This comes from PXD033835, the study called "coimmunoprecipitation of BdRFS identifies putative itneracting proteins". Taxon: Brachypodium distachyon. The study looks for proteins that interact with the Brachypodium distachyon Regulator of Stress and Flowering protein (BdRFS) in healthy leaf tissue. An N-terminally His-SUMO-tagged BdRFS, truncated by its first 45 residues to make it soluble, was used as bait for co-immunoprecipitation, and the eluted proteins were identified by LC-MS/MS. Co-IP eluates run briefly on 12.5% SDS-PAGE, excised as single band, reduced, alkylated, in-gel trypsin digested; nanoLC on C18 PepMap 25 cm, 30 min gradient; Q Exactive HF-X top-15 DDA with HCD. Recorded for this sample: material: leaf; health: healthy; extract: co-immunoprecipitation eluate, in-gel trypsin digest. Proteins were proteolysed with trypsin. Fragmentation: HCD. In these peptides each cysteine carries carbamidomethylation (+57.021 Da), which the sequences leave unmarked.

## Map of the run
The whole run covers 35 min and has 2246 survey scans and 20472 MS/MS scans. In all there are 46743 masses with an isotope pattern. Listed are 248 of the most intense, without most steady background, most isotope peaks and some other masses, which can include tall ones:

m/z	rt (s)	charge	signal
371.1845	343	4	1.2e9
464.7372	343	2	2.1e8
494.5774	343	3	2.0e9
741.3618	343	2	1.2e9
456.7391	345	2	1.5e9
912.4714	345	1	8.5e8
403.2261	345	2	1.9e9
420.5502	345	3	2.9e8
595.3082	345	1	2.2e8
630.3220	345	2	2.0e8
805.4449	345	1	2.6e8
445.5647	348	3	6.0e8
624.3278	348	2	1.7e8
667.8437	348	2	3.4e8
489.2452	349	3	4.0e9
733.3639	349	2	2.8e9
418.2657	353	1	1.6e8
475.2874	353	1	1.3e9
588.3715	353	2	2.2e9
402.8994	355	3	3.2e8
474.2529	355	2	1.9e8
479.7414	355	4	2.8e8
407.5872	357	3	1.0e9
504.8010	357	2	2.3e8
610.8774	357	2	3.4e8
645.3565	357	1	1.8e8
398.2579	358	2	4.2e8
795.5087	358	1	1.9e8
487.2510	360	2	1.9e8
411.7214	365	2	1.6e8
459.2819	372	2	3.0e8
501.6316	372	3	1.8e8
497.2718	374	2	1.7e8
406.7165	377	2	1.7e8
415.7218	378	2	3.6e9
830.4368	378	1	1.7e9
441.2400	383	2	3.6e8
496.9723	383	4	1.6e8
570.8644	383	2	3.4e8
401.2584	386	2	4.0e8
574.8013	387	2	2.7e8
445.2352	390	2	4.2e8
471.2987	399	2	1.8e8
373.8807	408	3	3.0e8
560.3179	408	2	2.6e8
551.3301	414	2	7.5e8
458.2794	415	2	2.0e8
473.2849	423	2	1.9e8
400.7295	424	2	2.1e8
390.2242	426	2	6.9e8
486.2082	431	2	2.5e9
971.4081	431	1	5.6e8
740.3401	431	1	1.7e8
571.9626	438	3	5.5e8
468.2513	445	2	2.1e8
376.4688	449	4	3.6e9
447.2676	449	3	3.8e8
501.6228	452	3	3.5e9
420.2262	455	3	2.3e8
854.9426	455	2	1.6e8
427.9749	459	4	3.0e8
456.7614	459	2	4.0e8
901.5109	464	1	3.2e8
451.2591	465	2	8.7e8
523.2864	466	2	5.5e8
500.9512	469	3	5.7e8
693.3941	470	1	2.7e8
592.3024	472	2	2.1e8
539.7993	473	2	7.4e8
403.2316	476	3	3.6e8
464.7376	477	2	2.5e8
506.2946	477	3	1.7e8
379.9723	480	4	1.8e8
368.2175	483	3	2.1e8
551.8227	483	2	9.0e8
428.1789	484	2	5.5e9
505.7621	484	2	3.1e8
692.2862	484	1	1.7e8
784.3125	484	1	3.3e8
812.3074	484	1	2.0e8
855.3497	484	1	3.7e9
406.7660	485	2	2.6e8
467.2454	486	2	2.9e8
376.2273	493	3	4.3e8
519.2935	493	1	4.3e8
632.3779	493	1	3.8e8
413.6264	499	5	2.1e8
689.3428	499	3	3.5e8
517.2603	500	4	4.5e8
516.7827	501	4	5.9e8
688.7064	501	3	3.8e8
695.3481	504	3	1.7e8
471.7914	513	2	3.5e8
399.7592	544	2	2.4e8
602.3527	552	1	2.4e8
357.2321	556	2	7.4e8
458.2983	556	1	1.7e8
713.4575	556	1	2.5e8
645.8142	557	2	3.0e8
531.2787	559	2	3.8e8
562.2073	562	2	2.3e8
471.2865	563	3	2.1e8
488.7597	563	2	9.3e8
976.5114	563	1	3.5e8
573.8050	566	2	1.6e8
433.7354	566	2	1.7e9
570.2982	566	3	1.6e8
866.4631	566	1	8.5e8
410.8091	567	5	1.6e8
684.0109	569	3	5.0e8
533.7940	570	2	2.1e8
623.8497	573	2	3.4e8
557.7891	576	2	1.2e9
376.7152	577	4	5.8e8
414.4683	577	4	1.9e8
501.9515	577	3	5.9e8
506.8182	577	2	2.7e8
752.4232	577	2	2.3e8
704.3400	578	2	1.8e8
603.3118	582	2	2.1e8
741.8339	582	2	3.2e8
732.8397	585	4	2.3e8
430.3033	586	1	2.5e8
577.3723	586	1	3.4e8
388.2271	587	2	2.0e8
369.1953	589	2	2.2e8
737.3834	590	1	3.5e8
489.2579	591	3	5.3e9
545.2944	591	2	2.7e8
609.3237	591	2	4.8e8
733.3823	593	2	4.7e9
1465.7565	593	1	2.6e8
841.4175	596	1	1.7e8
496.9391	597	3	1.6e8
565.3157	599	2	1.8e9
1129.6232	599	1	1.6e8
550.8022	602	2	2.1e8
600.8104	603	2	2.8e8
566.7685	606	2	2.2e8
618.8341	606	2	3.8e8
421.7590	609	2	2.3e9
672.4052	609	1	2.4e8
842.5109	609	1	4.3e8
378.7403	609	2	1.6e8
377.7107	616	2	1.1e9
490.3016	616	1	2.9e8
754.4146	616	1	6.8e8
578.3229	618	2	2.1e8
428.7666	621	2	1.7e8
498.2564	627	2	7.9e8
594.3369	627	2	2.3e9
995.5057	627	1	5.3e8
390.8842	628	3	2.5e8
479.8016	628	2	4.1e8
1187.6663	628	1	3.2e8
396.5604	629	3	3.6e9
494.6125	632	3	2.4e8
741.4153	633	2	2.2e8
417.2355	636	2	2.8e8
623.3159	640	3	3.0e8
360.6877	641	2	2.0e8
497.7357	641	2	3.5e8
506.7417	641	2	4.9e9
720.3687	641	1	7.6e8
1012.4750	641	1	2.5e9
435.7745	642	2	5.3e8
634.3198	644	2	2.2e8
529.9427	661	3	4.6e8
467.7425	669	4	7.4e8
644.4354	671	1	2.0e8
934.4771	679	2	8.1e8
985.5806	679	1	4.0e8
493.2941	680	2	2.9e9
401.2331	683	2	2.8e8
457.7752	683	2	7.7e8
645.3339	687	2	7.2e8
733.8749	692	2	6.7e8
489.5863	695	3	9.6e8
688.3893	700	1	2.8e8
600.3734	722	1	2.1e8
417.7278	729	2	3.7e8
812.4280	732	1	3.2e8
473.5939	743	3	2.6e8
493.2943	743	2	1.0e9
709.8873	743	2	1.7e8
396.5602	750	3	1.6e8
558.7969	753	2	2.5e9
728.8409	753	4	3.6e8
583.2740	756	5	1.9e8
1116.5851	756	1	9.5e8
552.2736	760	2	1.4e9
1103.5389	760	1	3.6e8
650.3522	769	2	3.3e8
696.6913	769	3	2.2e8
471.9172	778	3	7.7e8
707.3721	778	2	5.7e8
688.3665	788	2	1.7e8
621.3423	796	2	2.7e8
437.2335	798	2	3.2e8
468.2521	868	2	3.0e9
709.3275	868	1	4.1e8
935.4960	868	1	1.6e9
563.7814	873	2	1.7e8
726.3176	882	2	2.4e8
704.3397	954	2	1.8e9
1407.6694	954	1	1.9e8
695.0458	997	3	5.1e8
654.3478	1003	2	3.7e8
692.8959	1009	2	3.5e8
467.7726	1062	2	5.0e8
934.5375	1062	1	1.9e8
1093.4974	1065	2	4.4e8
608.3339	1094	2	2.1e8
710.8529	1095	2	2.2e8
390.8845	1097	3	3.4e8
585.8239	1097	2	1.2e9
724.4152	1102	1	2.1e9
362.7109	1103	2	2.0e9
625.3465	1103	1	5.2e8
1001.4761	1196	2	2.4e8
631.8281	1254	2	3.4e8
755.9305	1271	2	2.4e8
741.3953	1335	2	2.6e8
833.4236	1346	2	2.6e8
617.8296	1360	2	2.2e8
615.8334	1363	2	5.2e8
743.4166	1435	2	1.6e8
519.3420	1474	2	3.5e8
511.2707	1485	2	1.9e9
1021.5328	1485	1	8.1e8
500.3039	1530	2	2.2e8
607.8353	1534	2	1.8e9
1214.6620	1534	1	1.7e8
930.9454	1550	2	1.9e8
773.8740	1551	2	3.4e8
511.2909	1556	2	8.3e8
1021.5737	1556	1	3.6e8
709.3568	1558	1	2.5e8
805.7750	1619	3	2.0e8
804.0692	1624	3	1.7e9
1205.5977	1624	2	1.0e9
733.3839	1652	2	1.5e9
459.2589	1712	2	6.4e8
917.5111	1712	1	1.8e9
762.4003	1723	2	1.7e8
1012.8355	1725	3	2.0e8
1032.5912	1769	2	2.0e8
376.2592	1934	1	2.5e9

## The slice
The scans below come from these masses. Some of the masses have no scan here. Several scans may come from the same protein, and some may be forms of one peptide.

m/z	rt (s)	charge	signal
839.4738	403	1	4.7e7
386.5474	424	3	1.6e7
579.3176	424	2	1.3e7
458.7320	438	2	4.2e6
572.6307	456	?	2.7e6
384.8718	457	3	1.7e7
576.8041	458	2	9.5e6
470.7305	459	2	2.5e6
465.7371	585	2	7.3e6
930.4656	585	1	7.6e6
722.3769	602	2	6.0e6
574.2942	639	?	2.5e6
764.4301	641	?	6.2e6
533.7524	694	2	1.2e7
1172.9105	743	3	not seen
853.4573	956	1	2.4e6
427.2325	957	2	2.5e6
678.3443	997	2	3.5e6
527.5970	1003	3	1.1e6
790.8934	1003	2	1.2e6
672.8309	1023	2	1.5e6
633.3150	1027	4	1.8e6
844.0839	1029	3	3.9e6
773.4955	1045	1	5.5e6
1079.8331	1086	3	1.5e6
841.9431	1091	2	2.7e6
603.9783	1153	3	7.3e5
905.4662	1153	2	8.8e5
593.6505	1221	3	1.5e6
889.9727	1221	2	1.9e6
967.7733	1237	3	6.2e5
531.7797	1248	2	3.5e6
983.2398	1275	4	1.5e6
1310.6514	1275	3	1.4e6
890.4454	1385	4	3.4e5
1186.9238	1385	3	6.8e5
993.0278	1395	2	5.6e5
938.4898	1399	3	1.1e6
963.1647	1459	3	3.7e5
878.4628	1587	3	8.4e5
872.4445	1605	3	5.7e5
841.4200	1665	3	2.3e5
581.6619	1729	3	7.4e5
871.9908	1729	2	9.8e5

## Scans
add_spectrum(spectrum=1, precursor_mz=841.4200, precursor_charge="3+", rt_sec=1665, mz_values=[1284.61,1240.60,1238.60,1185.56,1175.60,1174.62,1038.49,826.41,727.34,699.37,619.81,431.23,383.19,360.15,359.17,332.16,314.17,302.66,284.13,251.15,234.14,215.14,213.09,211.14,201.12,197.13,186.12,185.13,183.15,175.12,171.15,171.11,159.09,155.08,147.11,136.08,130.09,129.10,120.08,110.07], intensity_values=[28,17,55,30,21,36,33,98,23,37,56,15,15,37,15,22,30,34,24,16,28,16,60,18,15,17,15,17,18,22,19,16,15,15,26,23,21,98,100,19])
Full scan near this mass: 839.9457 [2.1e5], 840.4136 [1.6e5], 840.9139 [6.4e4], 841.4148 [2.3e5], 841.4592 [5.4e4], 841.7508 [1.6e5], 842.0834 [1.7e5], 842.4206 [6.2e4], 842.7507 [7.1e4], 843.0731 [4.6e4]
Best hit: HLEPSYVPDFVPGEVM[Oxidation]ATFGVSK (90%)
Fragment annotation: Imm-H = 110.07 | Imm-F = 120.08 | y1-H2O = 129.10 | y1-NH3 = 130.09 | Imm-Y = 136.08 | y1 = 147.11 | int PG = 155.08 | int VP = 197.13 | int PD = 213.09 | y2 = 234.14 | b2 = 251.15 | int PGE = 284.13 | int PDF = 360.15 | int VPGE = 383.19 | y12++ = 619.81 | b6 = 727.34 | b7 = 826.41 | b9 = 1038.49 | b10 = 1185.56 | y12 = 1238.60 | b11 = 1284.61

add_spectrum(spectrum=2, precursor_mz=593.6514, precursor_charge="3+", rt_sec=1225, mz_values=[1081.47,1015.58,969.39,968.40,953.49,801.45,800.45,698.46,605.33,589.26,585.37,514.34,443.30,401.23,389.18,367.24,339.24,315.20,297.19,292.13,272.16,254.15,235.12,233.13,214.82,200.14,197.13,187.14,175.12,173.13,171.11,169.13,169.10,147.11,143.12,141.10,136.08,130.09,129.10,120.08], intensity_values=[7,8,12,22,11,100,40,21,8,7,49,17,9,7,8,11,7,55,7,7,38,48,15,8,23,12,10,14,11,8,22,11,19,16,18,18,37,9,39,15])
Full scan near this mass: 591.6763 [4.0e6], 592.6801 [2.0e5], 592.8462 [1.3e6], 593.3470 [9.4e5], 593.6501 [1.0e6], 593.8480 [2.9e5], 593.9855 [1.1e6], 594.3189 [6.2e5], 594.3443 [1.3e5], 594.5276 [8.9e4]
Best hit: APYQEYTDLLAAKPAK (99%)
Fragment annotation: y1-H2O = 129.10 | y1-NH3 = 130.09 | Imm-Y = 136.08 | a2 = 141.10 | y1 = 147.11 | b2 = 169.10 | y2-H2O = 200.14 | y3-H2O = 297.19 | y3 = 315.20 | int PYQ = 389.18 | y4 = 443.30 | y5 = 514.34 | y6 = 585.37 | b5 = 589.26 | y7 = 698.46 | b8 = 968.40

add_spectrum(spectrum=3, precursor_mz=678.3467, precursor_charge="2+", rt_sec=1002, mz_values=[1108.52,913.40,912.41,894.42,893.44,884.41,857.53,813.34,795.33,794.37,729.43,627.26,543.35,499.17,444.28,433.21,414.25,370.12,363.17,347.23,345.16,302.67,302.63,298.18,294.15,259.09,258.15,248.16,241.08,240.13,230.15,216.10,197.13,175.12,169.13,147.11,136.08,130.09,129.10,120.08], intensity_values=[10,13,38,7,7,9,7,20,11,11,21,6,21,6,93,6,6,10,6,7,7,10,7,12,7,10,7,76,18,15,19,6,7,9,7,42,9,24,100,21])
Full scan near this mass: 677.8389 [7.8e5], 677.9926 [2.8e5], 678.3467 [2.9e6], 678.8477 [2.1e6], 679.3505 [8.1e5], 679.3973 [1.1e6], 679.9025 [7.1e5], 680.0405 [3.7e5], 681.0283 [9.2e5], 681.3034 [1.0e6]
Best hit: [Gln->pyro-Glu]-QEEEKWVPVTK (99%)
Fragment annotation: y1-H2O = 129.10 | y1-NH3 = 130.09 | y1 = 147.11 | int VP-CO = 169.13 | int VP = 197.13 | y2-H2O = 230.15 | int EK-H2O = 240.13 | b2 = 241.08 | y2 = 248.16 | int EK = 258.15 | int EE = 259.09 | int PVT = 298.18 | y3 = 347.23 | b3 = 370.12 | int KWV = 414.25 | y4 = 444.28 | b4 = 499.17 | y5 = 543.35 | b5 = 627.26 | y6 = 729.43 | b6-H2O = 795.33 | b6 = 813.34 | y7 = 857.53 | a7 = 884.41 | b7 = 912.41 | b9 = 1108.52

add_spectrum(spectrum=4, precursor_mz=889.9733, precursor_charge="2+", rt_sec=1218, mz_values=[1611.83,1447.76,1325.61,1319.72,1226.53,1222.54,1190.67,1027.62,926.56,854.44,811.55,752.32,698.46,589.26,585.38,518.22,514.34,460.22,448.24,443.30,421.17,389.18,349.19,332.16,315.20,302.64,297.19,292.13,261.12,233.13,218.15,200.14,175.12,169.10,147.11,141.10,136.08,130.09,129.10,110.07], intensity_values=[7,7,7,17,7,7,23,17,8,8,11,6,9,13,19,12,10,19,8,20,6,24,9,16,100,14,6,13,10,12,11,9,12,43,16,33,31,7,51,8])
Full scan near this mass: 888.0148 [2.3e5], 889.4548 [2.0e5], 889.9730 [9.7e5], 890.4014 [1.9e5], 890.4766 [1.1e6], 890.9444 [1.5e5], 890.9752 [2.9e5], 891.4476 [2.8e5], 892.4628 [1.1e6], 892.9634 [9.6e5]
Same neutral mass as scan 2, at another charge and at about the same time. Shared peaks include that scan's b2, b5, y1, y3, y4, y5, y6 and y7.
Best hit: APYQEYTDLLAAKPAK (99%)
Fragment annotation: y1-H2O = 129.10 | y1-NH3 = 130.09 | Imm-Y = 136.08 | a2 = 141.10 | y1 = 147.11 | b2 = 169.10 | y2-H2O = 200.14 | y2 = 218.15 | int PY-CO = 233.13 | int PY = 261.12 | int YQ = 292.13 | y3-H2O = 297.19 | y3 = 315.20 | b3 = 332.16 | int PYQ = 389.18 | int YQE = 421.17 | y4 = 443.30 | b4 = 460.22 | y5 = 514.34 | int PYQE = 518.22 | y6 = 585.38 | b5 = 589.26 | y7 = 698.46 | b6 = 752.32 | y8 = 811.55 | y15++ = 854.44 | y9 = 926.56 | y10 = 1027.62 | y11 = 1190.67 | y12 = 1319.72 | y13 = 1447.76

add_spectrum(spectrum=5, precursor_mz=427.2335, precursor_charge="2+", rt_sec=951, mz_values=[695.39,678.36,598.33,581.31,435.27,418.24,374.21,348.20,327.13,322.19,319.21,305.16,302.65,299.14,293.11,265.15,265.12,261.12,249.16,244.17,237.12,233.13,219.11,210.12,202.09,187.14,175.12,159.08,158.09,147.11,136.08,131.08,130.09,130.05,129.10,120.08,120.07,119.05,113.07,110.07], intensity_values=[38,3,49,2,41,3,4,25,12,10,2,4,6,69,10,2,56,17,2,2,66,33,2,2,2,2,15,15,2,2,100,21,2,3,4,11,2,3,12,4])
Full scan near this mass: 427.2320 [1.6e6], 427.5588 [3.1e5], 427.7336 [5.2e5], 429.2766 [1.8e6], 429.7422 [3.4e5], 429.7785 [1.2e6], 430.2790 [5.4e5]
Best hit: GTPYIFR (90%)
Fragment annotation: Imm-F = 120.08 | a2 = 131.08 | Imm-Y = 136.08 | y1-NH3 = 158.09 | b2 = 159.08 | y1 = 175.12 | int PY-CO = 233.13 | int PY = 261.12 | y2-NH3 = 305.16 | y2 = 322.19 | y5++ = 348.20 | int PYI = 374.21 | y3 = 435.27 | y4-NH3 = 581.31 | y4 = 598.33 | y5-NH3 = 678.36 | y5 = 695.39

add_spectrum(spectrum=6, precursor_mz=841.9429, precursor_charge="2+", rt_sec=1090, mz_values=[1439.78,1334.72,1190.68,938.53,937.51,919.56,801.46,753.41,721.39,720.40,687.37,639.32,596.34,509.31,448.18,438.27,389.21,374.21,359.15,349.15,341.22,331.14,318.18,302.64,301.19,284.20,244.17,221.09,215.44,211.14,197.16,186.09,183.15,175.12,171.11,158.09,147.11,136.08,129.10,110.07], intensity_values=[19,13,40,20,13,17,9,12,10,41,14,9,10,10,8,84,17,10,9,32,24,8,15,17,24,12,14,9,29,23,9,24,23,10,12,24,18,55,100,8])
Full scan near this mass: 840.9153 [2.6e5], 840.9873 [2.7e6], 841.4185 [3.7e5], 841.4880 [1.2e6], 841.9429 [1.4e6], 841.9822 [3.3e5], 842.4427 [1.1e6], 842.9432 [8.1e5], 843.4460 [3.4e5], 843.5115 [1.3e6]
Best hit: NAYGSPSSPLLSAPPPK (99%)
Fragment annotation: y1-H2O = 129.10 | Imm-Y = 136.08 | y1 = 147.11 | a2 = 158.09 | int PL-CO = 183.15 | b2 = 186.09 | int PL = 211.14 | int YG = 221.09 | y2 = 244.17 | b3-H2O = 331.14 | y3 = 341.22 | b3 = 349.15 | int SPSS = 359.15 | y4 = 438.27 | y5 = 509.31 | y6 = 596.34 | y9 = 919.56 | y12 = 1190.68

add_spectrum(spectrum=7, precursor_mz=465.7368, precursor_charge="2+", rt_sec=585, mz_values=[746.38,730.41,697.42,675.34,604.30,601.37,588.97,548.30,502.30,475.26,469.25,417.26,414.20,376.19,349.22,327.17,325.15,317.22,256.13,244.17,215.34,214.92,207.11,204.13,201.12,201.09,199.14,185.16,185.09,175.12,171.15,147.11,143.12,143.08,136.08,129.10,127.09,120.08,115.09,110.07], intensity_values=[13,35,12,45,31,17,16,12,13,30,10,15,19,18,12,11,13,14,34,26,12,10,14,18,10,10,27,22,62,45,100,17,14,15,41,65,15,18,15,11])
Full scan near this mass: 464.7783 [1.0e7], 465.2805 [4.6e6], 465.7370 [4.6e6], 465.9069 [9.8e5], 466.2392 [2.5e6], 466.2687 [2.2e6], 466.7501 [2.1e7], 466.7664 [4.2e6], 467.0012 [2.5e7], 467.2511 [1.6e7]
Best hit: [Acetyl]-AAAAEVSNR (99%)
Fragment annotation: y1 = 175.12 | b2 = 185.09 | b3 = 256.13 | b4 = 327.17 | y3 = 376.19 | y4 = 475.26 | y5 = 604.30 | y6 = 675.34 | y7 = 746.38
Probable second peptide in the scan: VVEVNALGK (2+), giving y1 = 147.11 | b2 = 199.14 | y2 = 204.13 | y3 = 317.22 | y5 = 502.30 | y6 = 601.37 | y7 = 730.41

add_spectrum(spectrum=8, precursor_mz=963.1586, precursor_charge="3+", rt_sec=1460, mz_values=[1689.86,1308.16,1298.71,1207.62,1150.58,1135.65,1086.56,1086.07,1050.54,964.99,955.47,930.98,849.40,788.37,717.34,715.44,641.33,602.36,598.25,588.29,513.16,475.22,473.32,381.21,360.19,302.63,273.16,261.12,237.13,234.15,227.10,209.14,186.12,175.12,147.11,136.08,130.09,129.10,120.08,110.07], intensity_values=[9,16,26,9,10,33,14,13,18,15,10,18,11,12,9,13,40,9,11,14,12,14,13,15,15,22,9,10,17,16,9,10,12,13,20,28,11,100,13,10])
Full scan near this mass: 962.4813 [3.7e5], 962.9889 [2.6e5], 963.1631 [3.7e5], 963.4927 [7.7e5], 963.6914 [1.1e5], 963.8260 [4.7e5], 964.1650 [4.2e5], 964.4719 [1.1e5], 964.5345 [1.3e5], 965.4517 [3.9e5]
Best hit: SGKSDLEAPIAIRPTSETVMYPYFSK (90%)
Fragment annotation: Imm-F = 120.08 | y1-H2O = 129.10 | y1-NH3 = 130.09 | Imm-Y = 136.08 | y1 = 147.11 | int GK = 186.12 | y2 = 234.15 | int YP = 261.12 | b3 = 273.16 | b4 = 360.19 | y3 = 381.21 | b5 = 475.22 | b6 = 588.29 | y5 = 641.33 | b7 = 717.34 | b8 = 788.37 | y18++ = 1050.54 | y19++ = 1086.07 | y20++ = 1150.58 | y23++ = 1308.16

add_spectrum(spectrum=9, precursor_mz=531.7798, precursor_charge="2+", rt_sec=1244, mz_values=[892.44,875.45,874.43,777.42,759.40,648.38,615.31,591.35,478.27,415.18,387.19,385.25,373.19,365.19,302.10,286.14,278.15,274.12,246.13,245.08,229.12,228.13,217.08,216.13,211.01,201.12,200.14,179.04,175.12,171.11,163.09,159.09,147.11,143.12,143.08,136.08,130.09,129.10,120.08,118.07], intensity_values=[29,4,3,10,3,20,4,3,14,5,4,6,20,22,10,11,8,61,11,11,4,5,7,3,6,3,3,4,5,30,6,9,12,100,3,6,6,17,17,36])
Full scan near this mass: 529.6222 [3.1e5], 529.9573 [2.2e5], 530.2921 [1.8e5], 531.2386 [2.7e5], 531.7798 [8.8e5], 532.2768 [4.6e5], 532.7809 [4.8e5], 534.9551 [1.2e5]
Best hit: GLDEGILSMK (99%)
Fragment annotation: y1-H2O = 129.10 | y1-NH3 = 130.09 | a2 = 143.12 | y1 = 147.11 | b2 = 171.11 | int LS = 201.12 | int DE-CO = 217.08 | int LD = 229.12 | int DE = 245.08 | y2 = 278.15 | b3 = 286.14 | int DEG = 302.10 | y3 = 365.19 | a4 = 387.19 | b4 = 415.18 | y4 = 478.27 | y5 = 591.35 | y6 = 648.38 | y7-H2O = 759.40 | y7 = 777.42 | y8-H2O = 874.43 | y8 = 892.44

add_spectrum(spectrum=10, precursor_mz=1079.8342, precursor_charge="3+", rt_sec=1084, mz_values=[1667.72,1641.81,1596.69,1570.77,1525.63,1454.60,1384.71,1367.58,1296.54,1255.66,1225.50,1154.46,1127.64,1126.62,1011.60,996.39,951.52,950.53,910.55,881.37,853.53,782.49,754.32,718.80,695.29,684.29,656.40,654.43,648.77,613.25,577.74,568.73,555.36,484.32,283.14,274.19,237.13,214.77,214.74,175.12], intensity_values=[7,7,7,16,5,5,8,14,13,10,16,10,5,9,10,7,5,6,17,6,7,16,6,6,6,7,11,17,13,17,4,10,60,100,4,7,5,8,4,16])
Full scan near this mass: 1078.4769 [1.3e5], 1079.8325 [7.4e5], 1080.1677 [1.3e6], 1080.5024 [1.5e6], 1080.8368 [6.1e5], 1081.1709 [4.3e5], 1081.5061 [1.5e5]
Best hit: HVAEEEGEDSAAAASAAAGEEEDTGAQVAPIVR (99%)
Fragment annotation: y1 = 175.12 | b2 = 237.13 | y2 = 274.19 | y4 = 484.32 | y5 = 555.36 | b11-H2O++ = 568.73 | b11++ = 577.74 | b12++ = 613.25 | b13++ = 648.77 | y6 = 654.43 | b14++ = 684.29 | b6 = 695.29 | b15-H2O++ = 718.80 | b16-H2O++ = 754.32 | y7 = 782.49 | y8 = 853.53 | b8 = 881.37 | y9 = 910.55 | b9 = 996.39 | y10 = 1011.60 | y11 = 1126.62 | b11 = 1154.46 | b12 = 1225.50 | y12 = 1255.66 | b13 = 1296.54 | b14 = 1367.58 | y13 = 1384.71 | b15 = 1454.60 | b16 = 1525.63 | y15 = 1570.77 | b17 = 1596.69 | y16 = 1641.81 | b18 = 1667.72

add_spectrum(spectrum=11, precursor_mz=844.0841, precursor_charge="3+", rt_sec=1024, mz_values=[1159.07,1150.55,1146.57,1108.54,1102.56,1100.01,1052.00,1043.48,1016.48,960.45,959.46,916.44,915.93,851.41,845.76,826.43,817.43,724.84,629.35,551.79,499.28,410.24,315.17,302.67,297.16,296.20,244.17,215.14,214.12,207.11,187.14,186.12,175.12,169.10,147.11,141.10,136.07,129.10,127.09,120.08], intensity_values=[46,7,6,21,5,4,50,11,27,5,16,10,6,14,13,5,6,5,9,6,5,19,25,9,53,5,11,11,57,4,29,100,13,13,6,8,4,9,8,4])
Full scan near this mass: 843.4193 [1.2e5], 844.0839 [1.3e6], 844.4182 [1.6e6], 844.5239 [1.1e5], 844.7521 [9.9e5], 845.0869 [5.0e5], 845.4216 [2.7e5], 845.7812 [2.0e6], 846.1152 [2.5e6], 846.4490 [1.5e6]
Best hit: NVTIANSEGVQEADRTSEGFHIR (90%)
Fragment annotation: Imm-F = 120.08 | y1 = 175.12 | a2 = 186.12 | int TI-CO = 187.14 | b2 = 214.12 | int TI = 215.14 | b3-H2O = 297.16 | b3 = 315.17 | b4-H2O = 410.24 | b5 = 499.28 | y9++ = 551.79 | y5 = 629.35 | y15++ = 851.41 | y16++ = 915.93 | y16++ M+1 = 916.44 | y17++ = 959.46 | y18++ = 1016.48 | y19-NH3++ = 1043.48 | y19++ = 1052.00 | y20-NH3++ = 1100.01 | y9 = 1102.56 | y20++ = 1108.54 | y21-NH3++ = 1150.55 | y21++ = 1159.07

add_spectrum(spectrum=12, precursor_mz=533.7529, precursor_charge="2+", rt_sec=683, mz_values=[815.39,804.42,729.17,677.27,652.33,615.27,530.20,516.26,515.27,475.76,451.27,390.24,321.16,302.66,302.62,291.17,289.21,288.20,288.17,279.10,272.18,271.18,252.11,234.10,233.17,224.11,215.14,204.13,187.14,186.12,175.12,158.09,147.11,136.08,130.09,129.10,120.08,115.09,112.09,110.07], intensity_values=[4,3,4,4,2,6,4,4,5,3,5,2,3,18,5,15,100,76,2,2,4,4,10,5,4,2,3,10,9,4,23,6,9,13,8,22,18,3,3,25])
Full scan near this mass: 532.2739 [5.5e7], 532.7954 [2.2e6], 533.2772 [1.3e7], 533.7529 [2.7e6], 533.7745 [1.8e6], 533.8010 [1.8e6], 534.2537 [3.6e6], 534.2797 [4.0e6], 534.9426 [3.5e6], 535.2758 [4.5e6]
Best hit: unknown

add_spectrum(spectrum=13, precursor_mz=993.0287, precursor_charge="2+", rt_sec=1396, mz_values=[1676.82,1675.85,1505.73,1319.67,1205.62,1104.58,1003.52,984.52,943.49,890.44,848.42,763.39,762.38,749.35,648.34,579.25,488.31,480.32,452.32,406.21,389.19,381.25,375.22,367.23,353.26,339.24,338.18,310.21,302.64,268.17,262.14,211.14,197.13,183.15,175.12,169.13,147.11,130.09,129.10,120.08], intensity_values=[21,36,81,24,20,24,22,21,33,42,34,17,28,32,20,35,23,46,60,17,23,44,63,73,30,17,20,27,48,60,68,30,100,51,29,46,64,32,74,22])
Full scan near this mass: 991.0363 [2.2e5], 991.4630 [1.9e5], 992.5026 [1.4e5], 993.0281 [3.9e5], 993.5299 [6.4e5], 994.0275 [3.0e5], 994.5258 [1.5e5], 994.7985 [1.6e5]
Best hit: VPIGIGENTTIQNCIIDK (99%)
Fragment annotation: y1-H2O = 129.10 | y1-NH3 = 130.09 | y1 = 147.11 | a2 = 169.13 | int PI-CO = 183.15 | b2 = 197.13 | int PI = 211.14 | y2 = 262.14 | int PIG = 268.17 | b3 = 310.21 | a4 = 339.24 | b4 = 367.23 | y3 = 375.22 | int PIGI = 381.25 | a5 = 452.32 | b5 = 480.32 | y4 = 488.31 | y5 = 648.34 | y6 = 762.38 | b8-NH3 = 763.39 | y7 = 890.44 | y17++ = 943.49 | precursor-NH3++ = 984.52 | y8 = 1003.52 | y9 = 1104.58 | y10 = 1205.62 | y11 = 1319.67 | y13 = 1505.73 | y15 = 1675.85

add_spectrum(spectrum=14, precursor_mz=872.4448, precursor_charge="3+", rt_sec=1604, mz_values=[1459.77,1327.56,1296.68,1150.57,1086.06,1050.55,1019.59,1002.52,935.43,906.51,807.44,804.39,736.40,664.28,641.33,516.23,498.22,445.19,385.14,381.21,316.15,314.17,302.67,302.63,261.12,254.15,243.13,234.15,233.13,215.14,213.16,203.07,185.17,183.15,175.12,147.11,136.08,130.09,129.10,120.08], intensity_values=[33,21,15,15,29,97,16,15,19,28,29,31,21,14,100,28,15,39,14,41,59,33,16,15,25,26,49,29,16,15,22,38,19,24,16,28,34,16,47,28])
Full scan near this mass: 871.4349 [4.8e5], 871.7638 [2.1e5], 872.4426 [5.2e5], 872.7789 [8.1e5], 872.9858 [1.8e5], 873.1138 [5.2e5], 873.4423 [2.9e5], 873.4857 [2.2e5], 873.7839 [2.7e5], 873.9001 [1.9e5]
Compared with scan 8, the neutral mass is about 272.14 Da lighter. Shared peaks include that scan's y1, y2, y3, y5, y18++, y19++ and y20++. Moved by the same mass: scan 8's b6 to 316.15 (b3 here), b7 to 445.19 (b4 here), b8 to 516.23 (b5 here).
Best hit: SDLEAPIAIRPTSETVMYPYFSK (90%)
Fragment annotation: Imm-F = 120.08 | y1-H2O = 129.10 | y1-NH3 = 130.09 | Imm-Y = 136.08 | y1 = 147.11 | b2 = 203.07 | int LE-CO = 215.14 | int YP-CO = 233.13 | y2 = 234.15 | int LE = 243.13 | int YP = 261.12 | int LEA = 314.17 | b3 = 316.15 | y3 = 381.21 | b4 = 445.19 | b5-H2O = 498.22 | b5 = 516.23 | y5 = 641.33 | y6 = 804.39 | y7 = 935.43 | y18++ = 1050.55 | y19++ = 1086.06 | y20++ = 1150.57

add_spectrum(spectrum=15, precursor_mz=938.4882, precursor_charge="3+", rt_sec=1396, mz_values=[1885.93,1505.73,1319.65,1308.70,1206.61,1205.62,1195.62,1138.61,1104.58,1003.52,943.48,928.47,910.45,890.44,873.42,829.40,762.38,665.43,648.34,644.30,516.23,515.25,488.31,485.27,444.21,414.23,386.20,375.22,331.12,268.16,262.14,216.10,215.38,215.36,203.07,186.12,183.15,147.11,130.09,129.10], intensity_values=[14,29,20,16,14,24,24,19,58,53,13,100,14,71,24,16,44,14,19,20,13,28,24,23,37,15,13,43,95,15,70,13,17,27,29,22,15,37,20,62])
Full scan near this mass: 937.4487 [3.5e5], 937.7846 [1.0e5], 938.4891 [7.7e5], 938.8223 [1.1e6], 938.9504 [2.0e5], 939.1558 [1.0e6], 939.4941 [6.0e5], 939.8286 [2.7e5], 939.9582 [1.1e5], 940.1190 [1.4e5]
Against scan 13, the neutral mass is about 828.40 Da heavier. The peaks in common include that scan's y6, y7, y8, y9, y10, y11, y13 and y17++. Shifted by that mass: that scan's b3 to 1138.61 (b11 here), b4 to 1195.62 (b12 here), b5 to 1308.70 (b13 here).
Best hit: SDQLAEGKVPIGIGENTTIQNCIIDK (99%)
Fragment annotation: y1-H2O = 129.10 | y1-NH3 = 130.09 | y1 = 147.11 | int GK = 186.12 | b2 = 203.07 | int NT = 216.10 | y2 = 262.14 | int PIG = 268.16 | b3 = 331.12 | y3 = 375.22 | int AEGK = 386.20 | int EGKV = 414.23 | b4 = 444.21 | y4 = 488.31 | b5 = 515.25 | b6 = 644.30 | y5 = 648.34 | y6 = 762.38 | b8 = 829.40 | y7-NH3 = 873.42 | y7 = 890.44 | b9-H2O = 910.45 | b9 = 928.47 | y17++ = 943.48 | y8 = 1003.52 | y9 = 1104.58 | b11 = 1138.61 | b12 = 1195.62 | y10 = 1205.62 | b13 = 1308.70 | y11 = 1319.65 | y13 = 1505.73 | y17 = 1885.93

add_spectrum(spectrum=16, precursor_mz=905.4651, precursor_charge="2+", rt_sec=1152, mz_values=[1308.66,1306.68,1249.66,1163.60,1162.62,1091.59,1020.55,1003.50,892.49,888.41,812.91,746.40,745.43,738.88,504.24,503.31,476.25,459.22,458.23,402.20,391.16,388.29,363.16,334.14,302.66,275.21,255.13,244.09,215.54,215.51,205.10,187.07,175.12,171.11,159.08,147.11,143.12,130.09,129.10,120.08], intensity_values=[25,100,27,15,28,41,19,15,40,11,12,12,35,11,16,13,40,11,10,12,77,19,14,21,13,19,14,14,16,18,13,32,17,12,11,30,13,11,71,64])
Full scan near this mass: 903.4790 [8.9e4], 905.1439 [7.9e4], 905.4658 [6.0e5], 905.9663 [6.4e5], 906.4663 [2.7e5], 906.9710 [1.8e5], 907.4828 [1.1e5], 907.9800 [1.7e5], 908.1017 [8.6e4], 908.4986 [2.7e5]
Best hit: GEFGIGSAAQFGNADLKK (99%)
Fragment annotation: Imm-F = 120.08 | y1-H2O = 129.10 | y1-NH3 = 130.09 | int GI-CO = 143.12 | y1 = 147.11 | a2 = 159.08 | int GI = 171.11 | b2 = 187.07 | int FG = 205.10 | y2 = 275.21 | b3 = 334.14 | y3 = 388.29 | b4 = 391.16 | a5 = 476.25 | b5 = 504.24 | y15++ = 738.88 | y7 = 745.43 | y8 = 892.49 | y9 = 1020.55 | y10 = 1091.59 | y11 = 1162.62 | y12 = 1249.66 | y13 = 1306.68

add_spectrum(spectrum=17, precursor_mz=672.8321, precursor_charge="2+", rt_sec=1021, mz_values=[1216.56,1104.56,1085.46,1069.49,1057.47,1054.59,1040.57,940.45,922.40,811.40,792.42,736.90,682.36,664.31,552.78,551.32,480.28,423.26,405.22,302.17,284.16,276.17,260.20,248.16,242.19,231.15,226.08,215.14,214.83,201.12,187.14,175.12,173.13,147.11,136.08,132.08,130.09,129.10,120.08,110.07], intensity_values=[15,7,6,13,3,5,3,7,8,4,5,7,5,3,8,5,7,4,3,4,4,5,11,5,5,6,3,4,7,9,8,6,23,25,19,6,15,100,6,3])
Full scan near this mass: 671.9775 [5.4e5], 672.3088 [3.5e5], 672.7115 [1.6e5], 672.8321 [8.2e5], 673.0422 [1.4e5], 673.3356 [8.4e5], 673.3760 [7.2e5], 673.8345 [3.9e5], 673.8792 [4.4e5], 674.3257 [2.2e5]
Best hit: KFEEEMAGYLK (65%) / KFEEEMAGYIK (35%)
Fragment annotation for the leading candidate: Imm-F = 120.08 | y1-H2O = 129.10 | y1-NH3 = 130.09 | Imm-Y = 136.08 | y1 = 147.11 | y2-H2O = 242.19 | y2 = 260.20 | b2 = 276.17 | b3 = 405.22 | y3 = 423.26 | y4 = 480.28 | y5 = 551.32 | precursor-NH3++ = 664.31 | y6 = 682.36 | y7 = 811.40 | b8 = 922.40 | y8 = 940.45 | a9 = 1057.47 | y9 = 1069.49 | b9 = 1085.46 | y10 = 1216.56

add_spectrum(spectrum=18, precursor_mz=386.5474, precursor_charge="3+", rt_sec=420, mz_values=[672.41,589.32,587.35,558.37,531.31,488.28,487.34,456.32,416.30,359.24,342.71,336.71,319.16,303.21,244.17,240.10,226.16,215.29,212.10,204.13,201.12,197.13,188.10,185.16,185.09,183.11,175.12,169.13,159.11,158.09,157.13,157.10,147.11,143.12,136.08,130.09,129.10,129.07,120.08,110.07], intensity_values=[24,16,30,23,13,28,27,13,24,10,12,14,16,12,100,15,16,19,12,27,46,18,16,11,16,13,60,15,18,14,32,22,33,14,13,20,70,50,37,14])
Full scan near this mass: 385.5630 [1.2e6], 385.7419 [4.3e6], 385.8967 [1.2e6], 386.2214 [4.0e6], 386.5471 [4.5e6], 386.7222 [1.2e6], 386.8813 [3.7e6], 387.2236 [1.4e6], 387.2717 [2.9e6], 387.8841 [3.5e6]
Best hit: EQDLNAALKR (99%)
Fragment annotation: y1-NH3 = 158.09 | y1 = 175.12 | b2-H2O = 240.10 | y2 = 303.21 | y6++ = 336.71 | y3 = 416.30 | y4 = 487.34 | y5 = 558.37 | y6 = 672.41

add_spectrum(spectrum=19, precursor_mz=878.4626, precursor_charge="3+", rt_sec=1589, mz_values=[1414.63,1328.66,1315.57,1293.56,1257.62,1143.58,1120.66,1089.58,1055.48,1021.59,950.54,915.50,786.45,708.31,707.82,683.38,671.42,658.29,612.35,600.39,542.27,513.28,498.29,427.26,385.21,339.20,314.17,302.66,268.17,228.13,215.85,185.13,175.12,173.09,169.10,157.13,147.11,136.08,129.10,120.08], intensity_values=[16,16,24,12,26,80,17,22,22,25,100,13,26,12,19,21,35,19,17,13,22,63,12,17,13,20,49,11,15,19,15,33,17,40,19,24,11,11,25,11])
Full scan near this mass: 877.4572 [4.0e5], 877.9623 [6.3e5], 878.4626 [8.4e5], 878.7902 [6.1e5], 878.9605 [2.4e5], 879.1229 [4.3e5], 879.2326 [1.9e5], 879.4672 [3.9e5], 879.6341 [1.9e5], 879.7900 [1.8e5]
Best hit: HVTGFPTEADMEVVVAPAVAVPPGSR (90%)
Fragment annotation: Imm-F = 120.08 | int AP = 169.10 | y1 = 175.12 | int VAP = 268.17 | int VAPA = 339.20 | y5 = 513.28 | b5 = 542.27 | y6 = 612.35 | b12++ = 658.29 | y7 = 683.38 | b13++ = 707.82 | y10 = 950.54 | y11 = 1021.59 | b10 = 1055.48 | y12 = 1120.66 | b12 = 1315.57 | b13 = 1414.63
Probable second peptide in the scan: AIELANPMENAGAALIR (2+), giving b2 = 185.13 | b3 = 314.17 | b4 = 427.26 | b5 = 498.29 | y7 = 671.42

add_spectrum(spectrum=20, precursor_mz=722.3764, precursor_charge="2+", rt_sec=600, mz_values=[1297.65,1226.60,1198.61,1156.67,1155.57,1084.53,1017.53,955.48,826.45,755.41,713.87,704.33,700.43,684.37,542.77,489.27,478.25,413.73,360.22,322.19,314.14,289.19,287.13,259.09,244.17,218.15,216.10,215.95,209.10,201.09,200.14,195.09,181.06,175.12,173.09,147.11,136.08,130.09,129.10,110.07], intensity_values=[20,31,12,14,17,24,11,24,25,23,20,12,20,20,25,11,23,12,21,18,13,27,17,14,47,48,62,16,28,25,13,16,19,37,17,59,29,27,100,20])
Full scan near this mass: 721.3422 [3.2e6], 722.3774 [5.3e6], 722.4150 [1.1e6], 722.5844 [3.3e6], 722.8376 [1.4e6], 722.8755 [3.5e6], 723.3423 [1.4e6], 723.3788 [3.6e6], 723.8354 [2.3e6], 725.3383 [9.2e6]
Best hit: RGEEIVAAEEAAAK (99%)
Fragment annotation: y1-H2O = 129.10 | y1-NH3 = 130.09 | y1 = 147.11 | int AE-CO = 173.09 | y2-H2O = 200.14 | int AE = 201.09 | y2 = 218.15 | int EE = 259.09 | y3 = 289.19 | y4 = 360.22 | b8++ = 413.73 | b9++ = 478.25 | y5 = 489.27 | b10++ = 542.77 | b6 = 684.37 | precursor-NH3++ = 713.87 | b7 = 755.41 | b8 = 826.45 | b9 = 955.48 | b10 = 1084.53 | b11 = 1155.57 | a12 = 1198.61 | b12 = 1226.60 | b13 = 1297.65

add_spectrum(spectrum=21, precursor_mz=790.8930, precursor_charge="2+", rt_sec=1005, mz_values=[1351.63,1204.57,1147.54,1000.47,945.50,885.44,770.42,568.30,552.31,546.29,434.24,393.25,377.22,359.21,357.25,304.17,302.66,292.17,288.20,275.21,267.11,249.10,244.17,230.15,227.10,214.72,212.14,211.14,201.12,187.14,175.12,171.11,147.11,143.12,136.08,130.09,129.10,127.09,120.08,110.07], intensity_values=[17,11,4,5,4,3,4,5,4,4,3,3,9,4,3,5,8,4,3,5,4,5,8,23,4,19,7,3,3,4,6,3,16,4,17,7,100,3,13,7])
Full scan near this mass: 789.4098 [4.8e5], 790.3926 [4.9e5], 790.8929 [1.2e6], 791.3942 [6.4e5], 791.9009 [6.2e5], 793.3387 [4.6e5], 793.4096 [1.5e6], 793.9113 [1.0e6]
Best hit: TKFGFDDAFNYKK (99%)
Fragment annotation: Imm-F = 120.08 | y1-H2O = 129.10 | y1-NH3 = 130.09 | Imm-Y = 136.08 | y1 = 147.11 | b2-H2O = 212.14 | b2 = 230.15 | y2 = 275.21 | int YK = 292.17 | b3-H2O = 359.21 | b3 = 377.22 | b4 = 434.24 | y4 = 552.31 | y6 = 770.42 | y8 = 1000.47 | y9 = 1147.54 | y10 = 1204.57 | y11 = 1351.63

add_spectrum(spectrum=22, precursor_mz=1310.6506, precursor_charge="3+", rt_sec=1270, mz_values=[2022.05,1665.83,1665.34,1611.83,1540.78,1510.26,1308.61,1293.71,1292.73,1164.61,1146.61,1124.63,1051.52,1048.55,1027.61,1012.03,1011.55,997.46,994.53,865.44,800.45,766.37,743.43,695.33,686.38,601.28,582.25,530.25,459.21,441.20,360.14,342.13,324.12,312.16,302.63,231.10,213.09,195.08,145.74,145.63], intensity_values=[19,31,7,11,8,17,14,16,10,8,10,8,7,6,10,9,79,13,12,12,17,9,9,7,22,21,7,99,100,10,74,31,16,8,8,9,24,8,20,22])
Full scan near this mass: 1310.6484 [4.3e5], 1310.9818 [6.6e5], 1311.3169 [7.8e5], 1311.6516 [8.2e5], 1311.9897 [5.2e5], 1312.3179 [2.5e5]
Best hit: [Acetyl]-STEVAAPDVPATQAEAAAADPVVDAPEATDAAAKPAKENK (90%)
Fragment annotation: b2-H2O = 213.09 | b2 = 231.10 | int PDV = 312.16 | b3-H2O = 342.13 | b3 = 360.14 | b4-H2O = 441.20 | b4 = 459.21 | b5 = 530.25 | b6 = 601.28 | y6 = 686.38 | y16 = 1611.83 | y34++ = 1665.34 | y20 = 2022.05

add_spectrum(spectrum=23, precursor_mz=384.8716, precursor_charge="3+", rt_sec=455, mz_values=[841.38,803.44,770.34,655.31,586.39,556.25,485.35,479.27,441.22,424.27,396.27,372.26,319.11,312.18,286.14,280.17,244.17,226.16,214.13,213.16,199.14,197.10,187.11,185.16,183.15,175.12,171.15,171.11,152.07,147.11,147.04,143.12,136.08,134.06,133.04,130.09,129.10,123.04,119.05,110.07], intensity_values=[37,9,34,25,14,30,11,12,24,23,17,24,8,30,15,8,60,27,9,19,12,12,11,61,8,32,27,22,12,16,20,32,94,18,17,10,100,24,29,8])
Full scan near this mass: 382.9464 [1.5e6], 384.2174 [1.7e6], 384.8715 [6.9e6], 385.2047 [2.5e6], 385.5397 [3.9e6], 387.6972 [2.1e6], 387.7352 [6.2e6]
Best hit: IVVADVDEHR (99%)
Fragment annotation: Imm-H = 110.07 | y1 = 175.12 | a2 = 185.16 | b2 = 213.16 | int VAD = 286.14 | y2 = 312.18 | y3 = 441.22 | y4 = 556.25 | y5 = 655.31 | y6 = 770.34 | y7 = 841.38

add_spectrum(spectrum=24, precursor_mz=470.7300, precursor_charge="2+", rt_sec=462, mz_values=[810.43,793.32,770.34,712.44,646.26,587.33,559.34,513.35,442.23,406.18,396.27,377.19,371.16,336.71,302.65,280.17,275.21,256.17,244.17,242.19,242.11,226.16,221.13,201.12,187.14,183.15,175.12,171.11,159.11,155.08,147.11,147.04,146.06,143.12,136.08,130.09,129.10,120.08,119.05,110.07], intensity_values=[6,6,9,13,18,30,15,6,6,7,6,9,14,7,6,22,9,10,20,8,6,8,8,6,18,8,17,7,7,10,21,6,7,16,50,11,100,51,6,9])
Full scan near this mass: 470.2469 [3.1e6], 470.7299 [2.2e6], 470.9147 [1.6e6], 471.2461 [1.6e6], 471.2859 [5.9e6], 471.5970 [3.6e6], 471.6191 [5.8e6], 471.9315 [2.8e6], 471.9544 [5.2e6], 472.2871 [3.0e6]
Best hit: unidentified

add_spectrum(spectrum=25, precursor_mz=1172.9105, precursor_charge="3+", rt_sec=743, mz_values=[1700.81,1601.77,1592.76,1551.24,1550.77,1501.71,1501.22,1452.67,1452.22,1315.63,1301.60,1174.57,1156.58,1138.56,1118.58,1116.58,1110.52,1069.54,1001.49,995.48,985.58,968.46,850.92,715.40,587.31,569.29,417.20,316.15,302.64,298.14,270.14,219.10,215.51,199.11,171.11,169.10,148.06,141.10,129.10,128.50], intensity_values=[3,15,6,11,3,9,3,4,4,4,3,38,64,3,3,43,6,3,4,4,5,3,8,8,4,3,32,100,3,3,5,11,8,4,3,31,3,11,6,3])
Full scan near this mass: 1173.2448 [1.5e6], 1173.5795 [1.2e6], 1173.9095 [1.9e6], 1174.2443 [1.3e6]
Best hit: LGVSETKPQESSAKEEPTDAGKETETTAVVTPAE (90%)
Fragment annotation: int PA-CO = 141.10 | y1 = 148.06 | int PA = 169.10 | b2 = 171.11 | int PT = 199.11 | y2 = 219.10 | int TPA = 270.14 | y3-H2O = 298.14 | y3 = 316.15 | y4 = 417.20 | b6-H2O = 569.29 | b6 = 587.31 | b7 = 715.40 | b16++ = 850.92 | b10 = 1069.54 | y11 = 1118.58 | b11-H2O = 1138.56 | b11 = 1156.58 | b29++ = 1501.22 | b30++ = 1550.77 | b31-NH3++ = 1592.76 | y16-NH3 = 1601.77 | b16 = 1700.81

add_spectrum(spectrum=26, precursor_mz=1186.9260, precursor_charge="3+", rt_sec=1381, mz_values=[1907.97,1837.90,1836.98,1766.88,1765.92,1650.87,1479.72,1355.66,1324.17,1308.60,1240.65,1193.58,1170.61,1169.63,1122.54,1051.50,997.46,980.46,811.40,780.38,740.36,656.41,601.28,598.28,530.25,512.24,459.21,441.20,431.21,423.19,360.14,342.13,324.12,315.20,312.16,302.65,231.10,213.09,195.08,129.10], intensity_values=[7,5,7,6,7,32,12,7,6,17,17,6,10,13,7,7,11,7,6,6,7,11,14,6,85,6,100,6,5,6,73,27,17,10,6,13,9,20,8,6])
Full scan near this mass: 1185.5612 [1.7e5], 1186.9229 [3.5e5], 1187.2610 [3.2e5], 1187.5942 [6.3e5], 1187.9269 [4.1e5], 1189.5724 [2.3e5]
Relative to scan 22, this peptide measures about 371.17 Da lighter. The peaks in common include that scan's b2, b3, b4, b5 and b6. Shifted by that mass: scan 22's y6 to 315.20 (y3 here), y16 to 1240.65 (y13 here), y20 to 1650.87 (y17 here).
Best hit: [Acetyl]-STEVAAPDVPATQAEAAAADPVVDAPEATDAAAKPAK (90%)
Fragment annotation: y1-H2O = 129.10 | b2-H2O = 213.09 | b2 = 231.10 | int PDV = 312.16 | y3 = 315.20 | b3-H2O = 342.13 | b3 = 360.14 | a4 = 431.21 | b4-H2O = 441.20 | b4 = 459.21 | b5-H2O = 512.24 | b5 = 530.25 | int PATQAE = 598.28 | b6 = 601.28 | y7 = 656.41 | y12 = 1169.63 | y13 = 1240.65 | y28++ = 1324.17 | y17 = 1650.87 | y20 = 1907.97

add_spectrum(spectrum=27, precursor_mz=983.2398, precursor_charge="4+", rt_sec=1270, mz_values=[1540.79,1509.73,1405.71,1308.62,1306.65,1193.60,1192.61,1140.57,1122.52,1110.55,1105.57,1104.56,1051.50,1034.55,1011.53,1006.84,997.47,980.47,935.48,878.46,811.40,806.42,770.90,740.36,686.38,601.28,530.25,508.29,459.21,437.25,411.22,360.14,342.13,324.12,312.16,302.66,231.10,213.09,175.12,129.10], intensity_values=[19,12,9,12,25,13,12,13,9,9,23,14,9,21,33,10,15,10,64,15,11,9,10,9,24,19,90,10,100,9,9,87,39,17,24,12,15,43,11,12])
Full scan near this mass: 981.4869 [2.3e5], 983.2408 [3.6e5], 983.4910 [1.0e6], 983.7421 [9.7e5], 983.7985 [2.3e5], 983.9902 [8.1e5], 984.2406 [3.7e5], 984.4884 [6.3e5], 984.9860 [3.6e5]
Same neutral mass as scan 22, in a different charge state and at about the same time. Shared peaks include scan 22's b2, b3, b4, b5, b6 and y6.
Best hit: [Acetyl]-STEVAAPDVPATQAEAAAADPVVDAPEATDAAAKPAKENK (90%)
Fragment annotation: y1-H2O = 129.10 | b2-H2O = 213.09 | b2 = 231.10 | int PDV = 312.16 | b3-H2O = 342.13 | b3 = 360.14 | int DPVV = 411.22 | b4 = 459.21 | b5 = 530.25 | b6 = 601.28 | y6 = 686.38 | y15++ = 770.90 | y16++ = 806.42 | y31+++ = 1006.84 | y20++ = 1011.53 | y22++ = 1104.56 | y34+++ = 1110.55 | y15 = 1540.79

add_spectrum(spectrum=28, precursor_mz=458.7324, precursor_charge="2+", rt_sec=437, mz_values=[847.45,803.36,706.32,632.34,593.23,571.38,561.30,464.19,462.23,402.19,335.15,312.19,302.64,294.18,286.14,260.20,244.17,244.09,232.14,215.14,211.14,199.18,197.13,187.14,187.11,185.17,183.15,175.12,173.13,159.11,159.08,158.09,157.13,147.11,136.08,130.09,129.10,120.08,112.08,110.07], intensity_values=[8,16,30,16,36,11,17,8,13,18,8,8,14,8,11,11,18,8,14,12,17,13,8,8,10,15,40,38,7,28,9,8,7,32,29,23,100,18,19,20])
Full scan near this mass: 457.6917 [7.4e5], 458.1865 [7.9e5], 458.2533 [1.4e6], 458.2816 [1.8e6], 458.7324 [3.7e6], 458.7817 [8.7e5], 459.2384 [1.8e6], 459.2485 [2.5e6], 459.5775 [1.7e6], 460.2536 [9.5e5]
Best hit: IPIEECR (99%)
Fragment annotation: y1-NH3 = 158.09 | y1 = 175.12 | a2 = 183.15 | b2 = 211.14 | y2 = 335.15 | y6++ = 402.19 | y3 = 464.19 | y4 = 593.23 | y5 = 706.32 | y6 = 803.36

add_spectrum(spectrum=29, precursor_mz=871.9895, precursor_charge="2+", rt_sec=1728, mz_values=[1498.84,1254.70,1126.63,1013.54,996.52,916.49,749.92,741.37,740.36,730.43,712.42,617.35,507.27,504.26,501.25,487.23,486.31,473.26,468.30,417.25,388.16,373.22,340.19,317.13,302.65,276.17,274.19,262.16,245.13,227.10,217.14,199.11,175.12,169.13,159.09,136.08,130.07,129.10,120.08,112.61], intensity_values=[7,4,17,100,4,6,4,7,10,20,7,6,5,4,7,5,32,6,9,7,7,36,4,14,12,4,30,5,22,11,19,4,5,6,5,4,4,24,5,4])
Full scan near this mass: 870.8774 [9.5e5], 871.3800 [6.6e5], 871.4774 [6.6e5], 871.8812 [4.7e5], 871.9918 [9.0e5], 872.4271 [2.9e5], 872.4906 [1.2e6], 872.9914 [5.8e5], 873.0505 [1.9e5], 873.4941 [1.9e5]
Best hit: IMPFKLPPLGPYDVR (99%)
Fragment annotation: Imm-F = 120.08 | Imm-Y = 136.08 | y1 = 175.12 | a2 = 217.14 | b2 = 245.13 | y2 = 274.19 | int FK = 276.17 | int PFK = 373.22 | int PFKL = 486.31 | int MPFK = 504.26 | y9++ = 507.27 | b5 = 617.35 | b6-H2O = 712.42 | b6 = 730.43 | y13++ = 749.92 | y8 = 916.49 | y9-NH3 = 996.52 | y9 = 1013.54 | y10 = 1126.63 | y11 = 1254.70 | y13 = 1498.84

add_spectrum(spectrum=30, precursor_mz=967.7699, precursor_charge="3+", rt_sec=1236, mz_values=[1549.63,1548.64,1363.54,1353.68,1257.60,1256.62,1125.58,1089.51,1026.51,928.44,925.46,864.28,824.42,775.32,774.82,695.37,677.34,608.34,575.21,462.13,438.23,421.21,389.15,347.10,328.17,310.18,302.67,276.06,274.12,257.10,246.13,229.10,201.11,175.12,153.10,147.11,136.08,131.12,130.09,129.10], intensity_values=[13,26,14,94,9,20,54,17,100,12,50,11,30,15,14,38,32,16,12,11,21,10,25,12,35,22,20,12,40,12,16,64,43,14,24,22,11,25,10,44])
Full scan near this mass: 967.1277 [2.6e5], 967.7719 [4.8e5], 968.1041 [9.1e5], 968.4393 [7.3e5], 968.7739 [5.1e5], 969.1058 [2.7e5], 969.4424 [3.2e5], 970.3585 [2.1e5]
Best hit: LCDADCEKELENAPMVTTESGLQYK (99%)
Fragment annotation: y1-H2O = 129.10 | y1-NH3 = 130.09 | Imm-Y = 136.08 | y1 = 147.11 | int PM-CO = 201.11 | int PM = 229.10 | a2 = 246.13 | b2 = 274.12 | int CD = 276.06 | y2 = 310.18 | int PMV = 328.17 | int CDA = 347.10 | b3 = 389.15 | y3-NH3 = 421.21 | y3 = 438.23 | int CDAD = 462.13 | b5 = 575.21 | y5 = 608.34 | y12++ = 677.34 | y6 = 695.37 | b13++ = 774.82 | b13++ M+1 = 775.32 | y7 = 824.42 | b7 = 864.28 | y8 = 925.46 | y9 = 1026.51 | y10 = 1125.58 | y11 = 1256.62 | y12 = 1353.68 | b11 = 1363.54 | b13 = 1548.64

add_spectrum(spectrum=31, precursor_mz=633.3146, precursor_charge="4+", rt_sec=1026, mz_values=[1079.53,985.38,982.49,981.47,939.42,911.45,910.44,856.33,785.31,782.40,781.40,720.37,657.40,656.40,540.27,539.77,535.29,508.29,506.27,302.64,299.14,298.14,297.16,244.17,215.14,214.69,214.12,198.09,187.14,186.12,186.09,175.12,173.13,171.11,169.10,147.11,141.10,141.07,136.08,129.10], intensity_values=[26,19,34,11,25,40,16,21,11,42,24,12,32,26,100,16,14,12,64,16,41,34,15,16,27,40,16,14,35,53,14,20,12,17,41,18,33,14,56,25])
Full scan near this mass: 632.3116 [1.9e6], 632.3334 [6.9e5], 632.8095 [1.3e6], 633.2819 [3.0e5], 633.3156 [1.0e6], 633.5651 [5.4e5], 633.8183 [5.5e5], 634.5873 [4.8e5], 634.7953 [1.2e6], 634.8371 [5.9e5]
Best hit: NVTIANSEGVQEADRTSEGFHIR (60%)
Fragment annotation: y1 = 175.12 | a2 = 186.12 | b2 = 214.12 | b3-H2O = 297.16 | b3-NH3 = 298.14

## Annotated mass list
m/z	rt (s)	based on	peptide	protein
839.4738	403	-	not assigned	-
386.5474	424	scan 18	EQDLNAALKR	Enoyl reductase (ER) domain-containing protein (I1ITI4)
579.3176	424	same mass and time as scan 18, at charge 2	EQDLNAALKR	Enoyl reductase (ER) domain-containing protein (I1ITI4)
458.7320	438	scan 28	IPIEECR	Malic enzyme (A0A0Q3MZ67)
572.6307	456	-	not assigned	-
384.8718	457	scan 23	IVVADVDEHR	Enoyl reductase (ER) domain-containing protein (I1I971)
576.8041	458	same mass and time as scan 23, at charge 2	IVVADVDEHR	Enoyl reductase (ER) domain-containing protein (I1I971)
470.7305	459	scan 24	not assigned	-
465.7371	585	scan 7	[Acetyl]-AAAAEVSNR	Enoyl reductase (ER) domain-containing protein (I1ITI4)
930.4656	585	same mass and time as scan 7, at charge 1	[Acetyl]-AAAAEVSNR	Enoyl reductase (ER) domain-containing protein (I1ITI4)
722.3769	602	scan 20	RGEEIVAAEEAAAK	Remorin C-terminal domain-containing protein (I1I574)
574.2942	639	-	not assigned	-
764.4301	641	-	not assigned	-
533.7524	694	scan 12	not assigned	-
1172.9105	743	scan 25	LGVSETKPQESSAKEEPTDAGKETETTAVVTPAE	RanBD1 domain-containing protein (I1HKE4)
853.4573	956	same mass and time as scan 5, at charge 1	GTPYIFR	peptidylprolyl isomerase (A0A2K2D2L3)
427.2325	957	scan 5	GTPYIFR	peptidylprolyl isomerase (A0A2K2D2L3)
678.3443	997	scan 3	[Gln->pyro-Glu]-QEEEKWVPVTK	S5 DRBM domain-containing protein (I1H2Q1)
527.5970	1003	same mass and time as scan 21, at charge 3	TKFGFDDAFNYKK	Enoyl reductase (ER) domain-containing protein (I1ITI4)
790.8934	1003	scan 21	TKFGFDDAFNYKK	Enoyl reductase (ER) domain-containing protein (I1ITI4)
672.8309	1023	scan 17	KFEEEMAGYLK (I or L uncertain)	Enoyl reductase (ER) domain-containing protein (I1ITI4)
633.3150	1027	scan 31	NVTIANSEGVQEADRTSEGFHIR (uncertain)	Glucose-1-phosphate adenylyltransferase (I1GNL6), if the peptide is right
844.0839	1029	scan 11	NVTIANSEGVQEADRTSEGFHIR	Glucose-1-phosphate adenylyltransferase (I1GNL6)
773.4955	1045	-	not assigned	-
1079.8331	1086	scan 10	HVAEEEGEDSAAAASAAAGEEEDTGAQVAPIVR	RanBD1 domain-containing protein (I1HKE4)
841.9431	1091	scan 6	NAYGSPSSPLLSAPPPK	Thylakoid lumenal protein TL20.3, chloroplastic (I1IC12)
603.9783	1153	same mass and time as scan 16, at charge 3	GEFGIGSAAQFGNADLKK	Thylakoid lumenal protein TL20.3, chloroplastic (I1IC12)
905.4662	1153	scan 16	GEFGIGSAAQFGNADLKK	Thylakoid lumenal protein TL20.3, chloroplastic (I1IC12)
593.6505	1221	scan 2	APYQEYTDLLAAKPAK	S5 DRBM domain-containing protein (I1H2Q1)
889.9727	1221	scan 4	APYQEYTDLLAAKPAK	S5 DRBM domain-containing protein (I1H2Q1)
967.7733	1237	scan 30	LCDADCEKELENAPMVTTESGLQYK	peptidylprolyl isomerase (A0A2K2D2L3)
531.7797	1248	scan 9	GLDEGILSMK	peptidylprolyl isomerase (A0A2K2D2L3)
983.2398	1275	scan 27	[Acetyl]-STEVAAPDVPATQAEAAAADPVVDAPEATDAAAKPAKENK	H15 domain-containing protein (I1GM59)
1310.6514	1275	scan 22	[Acetyl]-STEVAAPDVPATQAEAAAADPVVDAPEATDAAAKPAKENK	H15 domain-containing protein (I1GM59)
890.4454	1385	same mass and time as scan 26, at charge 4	[Acetyl]-STEVAAPDVPATQAEAAAADPVVDAPEATDAAAKPAK	H15 domain-containing protein (I1GM59)
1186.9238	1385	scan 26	[Acetyl]-STEVAAPDVPATQAEAAAADPVVDAPEATDAAAKPAK	H15 domain-containing protein (I1GM59)
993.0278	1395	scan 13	VPIGIGENTTIQNCIIDK	Glucose-1-phosphate adenylyltransferase (I1GNL6)
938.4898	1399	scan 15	SDQLAEGKVPIGIGENTTIQNCIIDK	Glucose-1-phosphate adenylyltransferase (I1GNL6)
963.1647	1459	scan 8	SGKSDLEAPIAIRPTSETVMYPYFSK	proline--tRNA ligase (I1IIK4)
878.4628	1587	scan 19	HVTGFPTEADMEVVVAPAVAVPPGSR	Enoyl reductase (ER) domain-containing protein (I1ITI4)
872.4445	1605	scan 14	SDLEAPIAIRPTSETVMYPYFSK	proline--tRNA ligase (I1IIK4)
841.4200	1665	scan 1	HLEPSYVPDFVPGEVM[Oxidation]ATFGVSK	Enoyl reductase (ER) domain-containing protein (I1ITI4)
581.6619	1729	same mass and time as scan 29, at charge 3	IMPFKLPPLGPYDVR	Enoyl reductase (ER) domain-containing protein (I1I971)
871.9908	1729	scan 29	IMPFKLPPLGPYDVR	Enoyl reductase (ER) domain-containing protein (I1I971)

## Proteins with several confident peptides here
- Scans 1, 7, 17, 18, 19 and 21: 6 peptides of Enoyl reductase (ER) domain-containing protein (LOC100827217, I1ITI4). These scans cover residues 2-10, 17-42, 64-86, 198-220 and 295-305 of its 345 residues.
- Scans 2, 3 and 4: 2 peptides of S5 DRBM domain-containing protein (LOC100833918, I1H2Q1). These scans cover residues 46-56 and 254-269 of its 281 residues.
- Scans 5, 9 and 30: 3 peptides of peptidylprolyl isomerase (BRADI_3g41800v3, A0A2K2D2L3). These scans cover residues 122-146, 183-189 and 198-207 of its 256 residues.
- Scans 6 and 16: 2 peptides of Thylakoid lumenal protein TL20.3, chloroplastic (LOC100832459, I1IC12). These scans cover residues 89-106 and 234-250 of its 268 residues.
- Scans 8 and 14: 2 peptides of proline--tRNA ligase (LOC100845525, I1IIK4). These scans cover residues 119-144 of its 509 residues.
- Scans 10 and 25: 2 peptides of RanBD1 domain-containing protein (LOC100841939, I1HKE4). These scans cover residues 11-43 and 191-224 of its 224 residues.
- Scans 11, 13 and 15: 3 peptides of Glucose-1-phosphate adenylyltransferase (LOC100839765, I1GNL6). These scans cover residues 432-457 and 464-486 of its 504 residues. Scan 31 may belong here too.
- Scans 22, 26 and 27: 2 peptides of H15 domain-containing protein (LOC100833820, I1GM59). These scans cover residues 2-41 of its 297 residues.
- Scans 23 and 29: 2 peptides of Enoyl reductase (ER) domain-containing protein (LOC100834423, I1I971). These scans cover residues 27-41 and 205-214 of its 364 residues.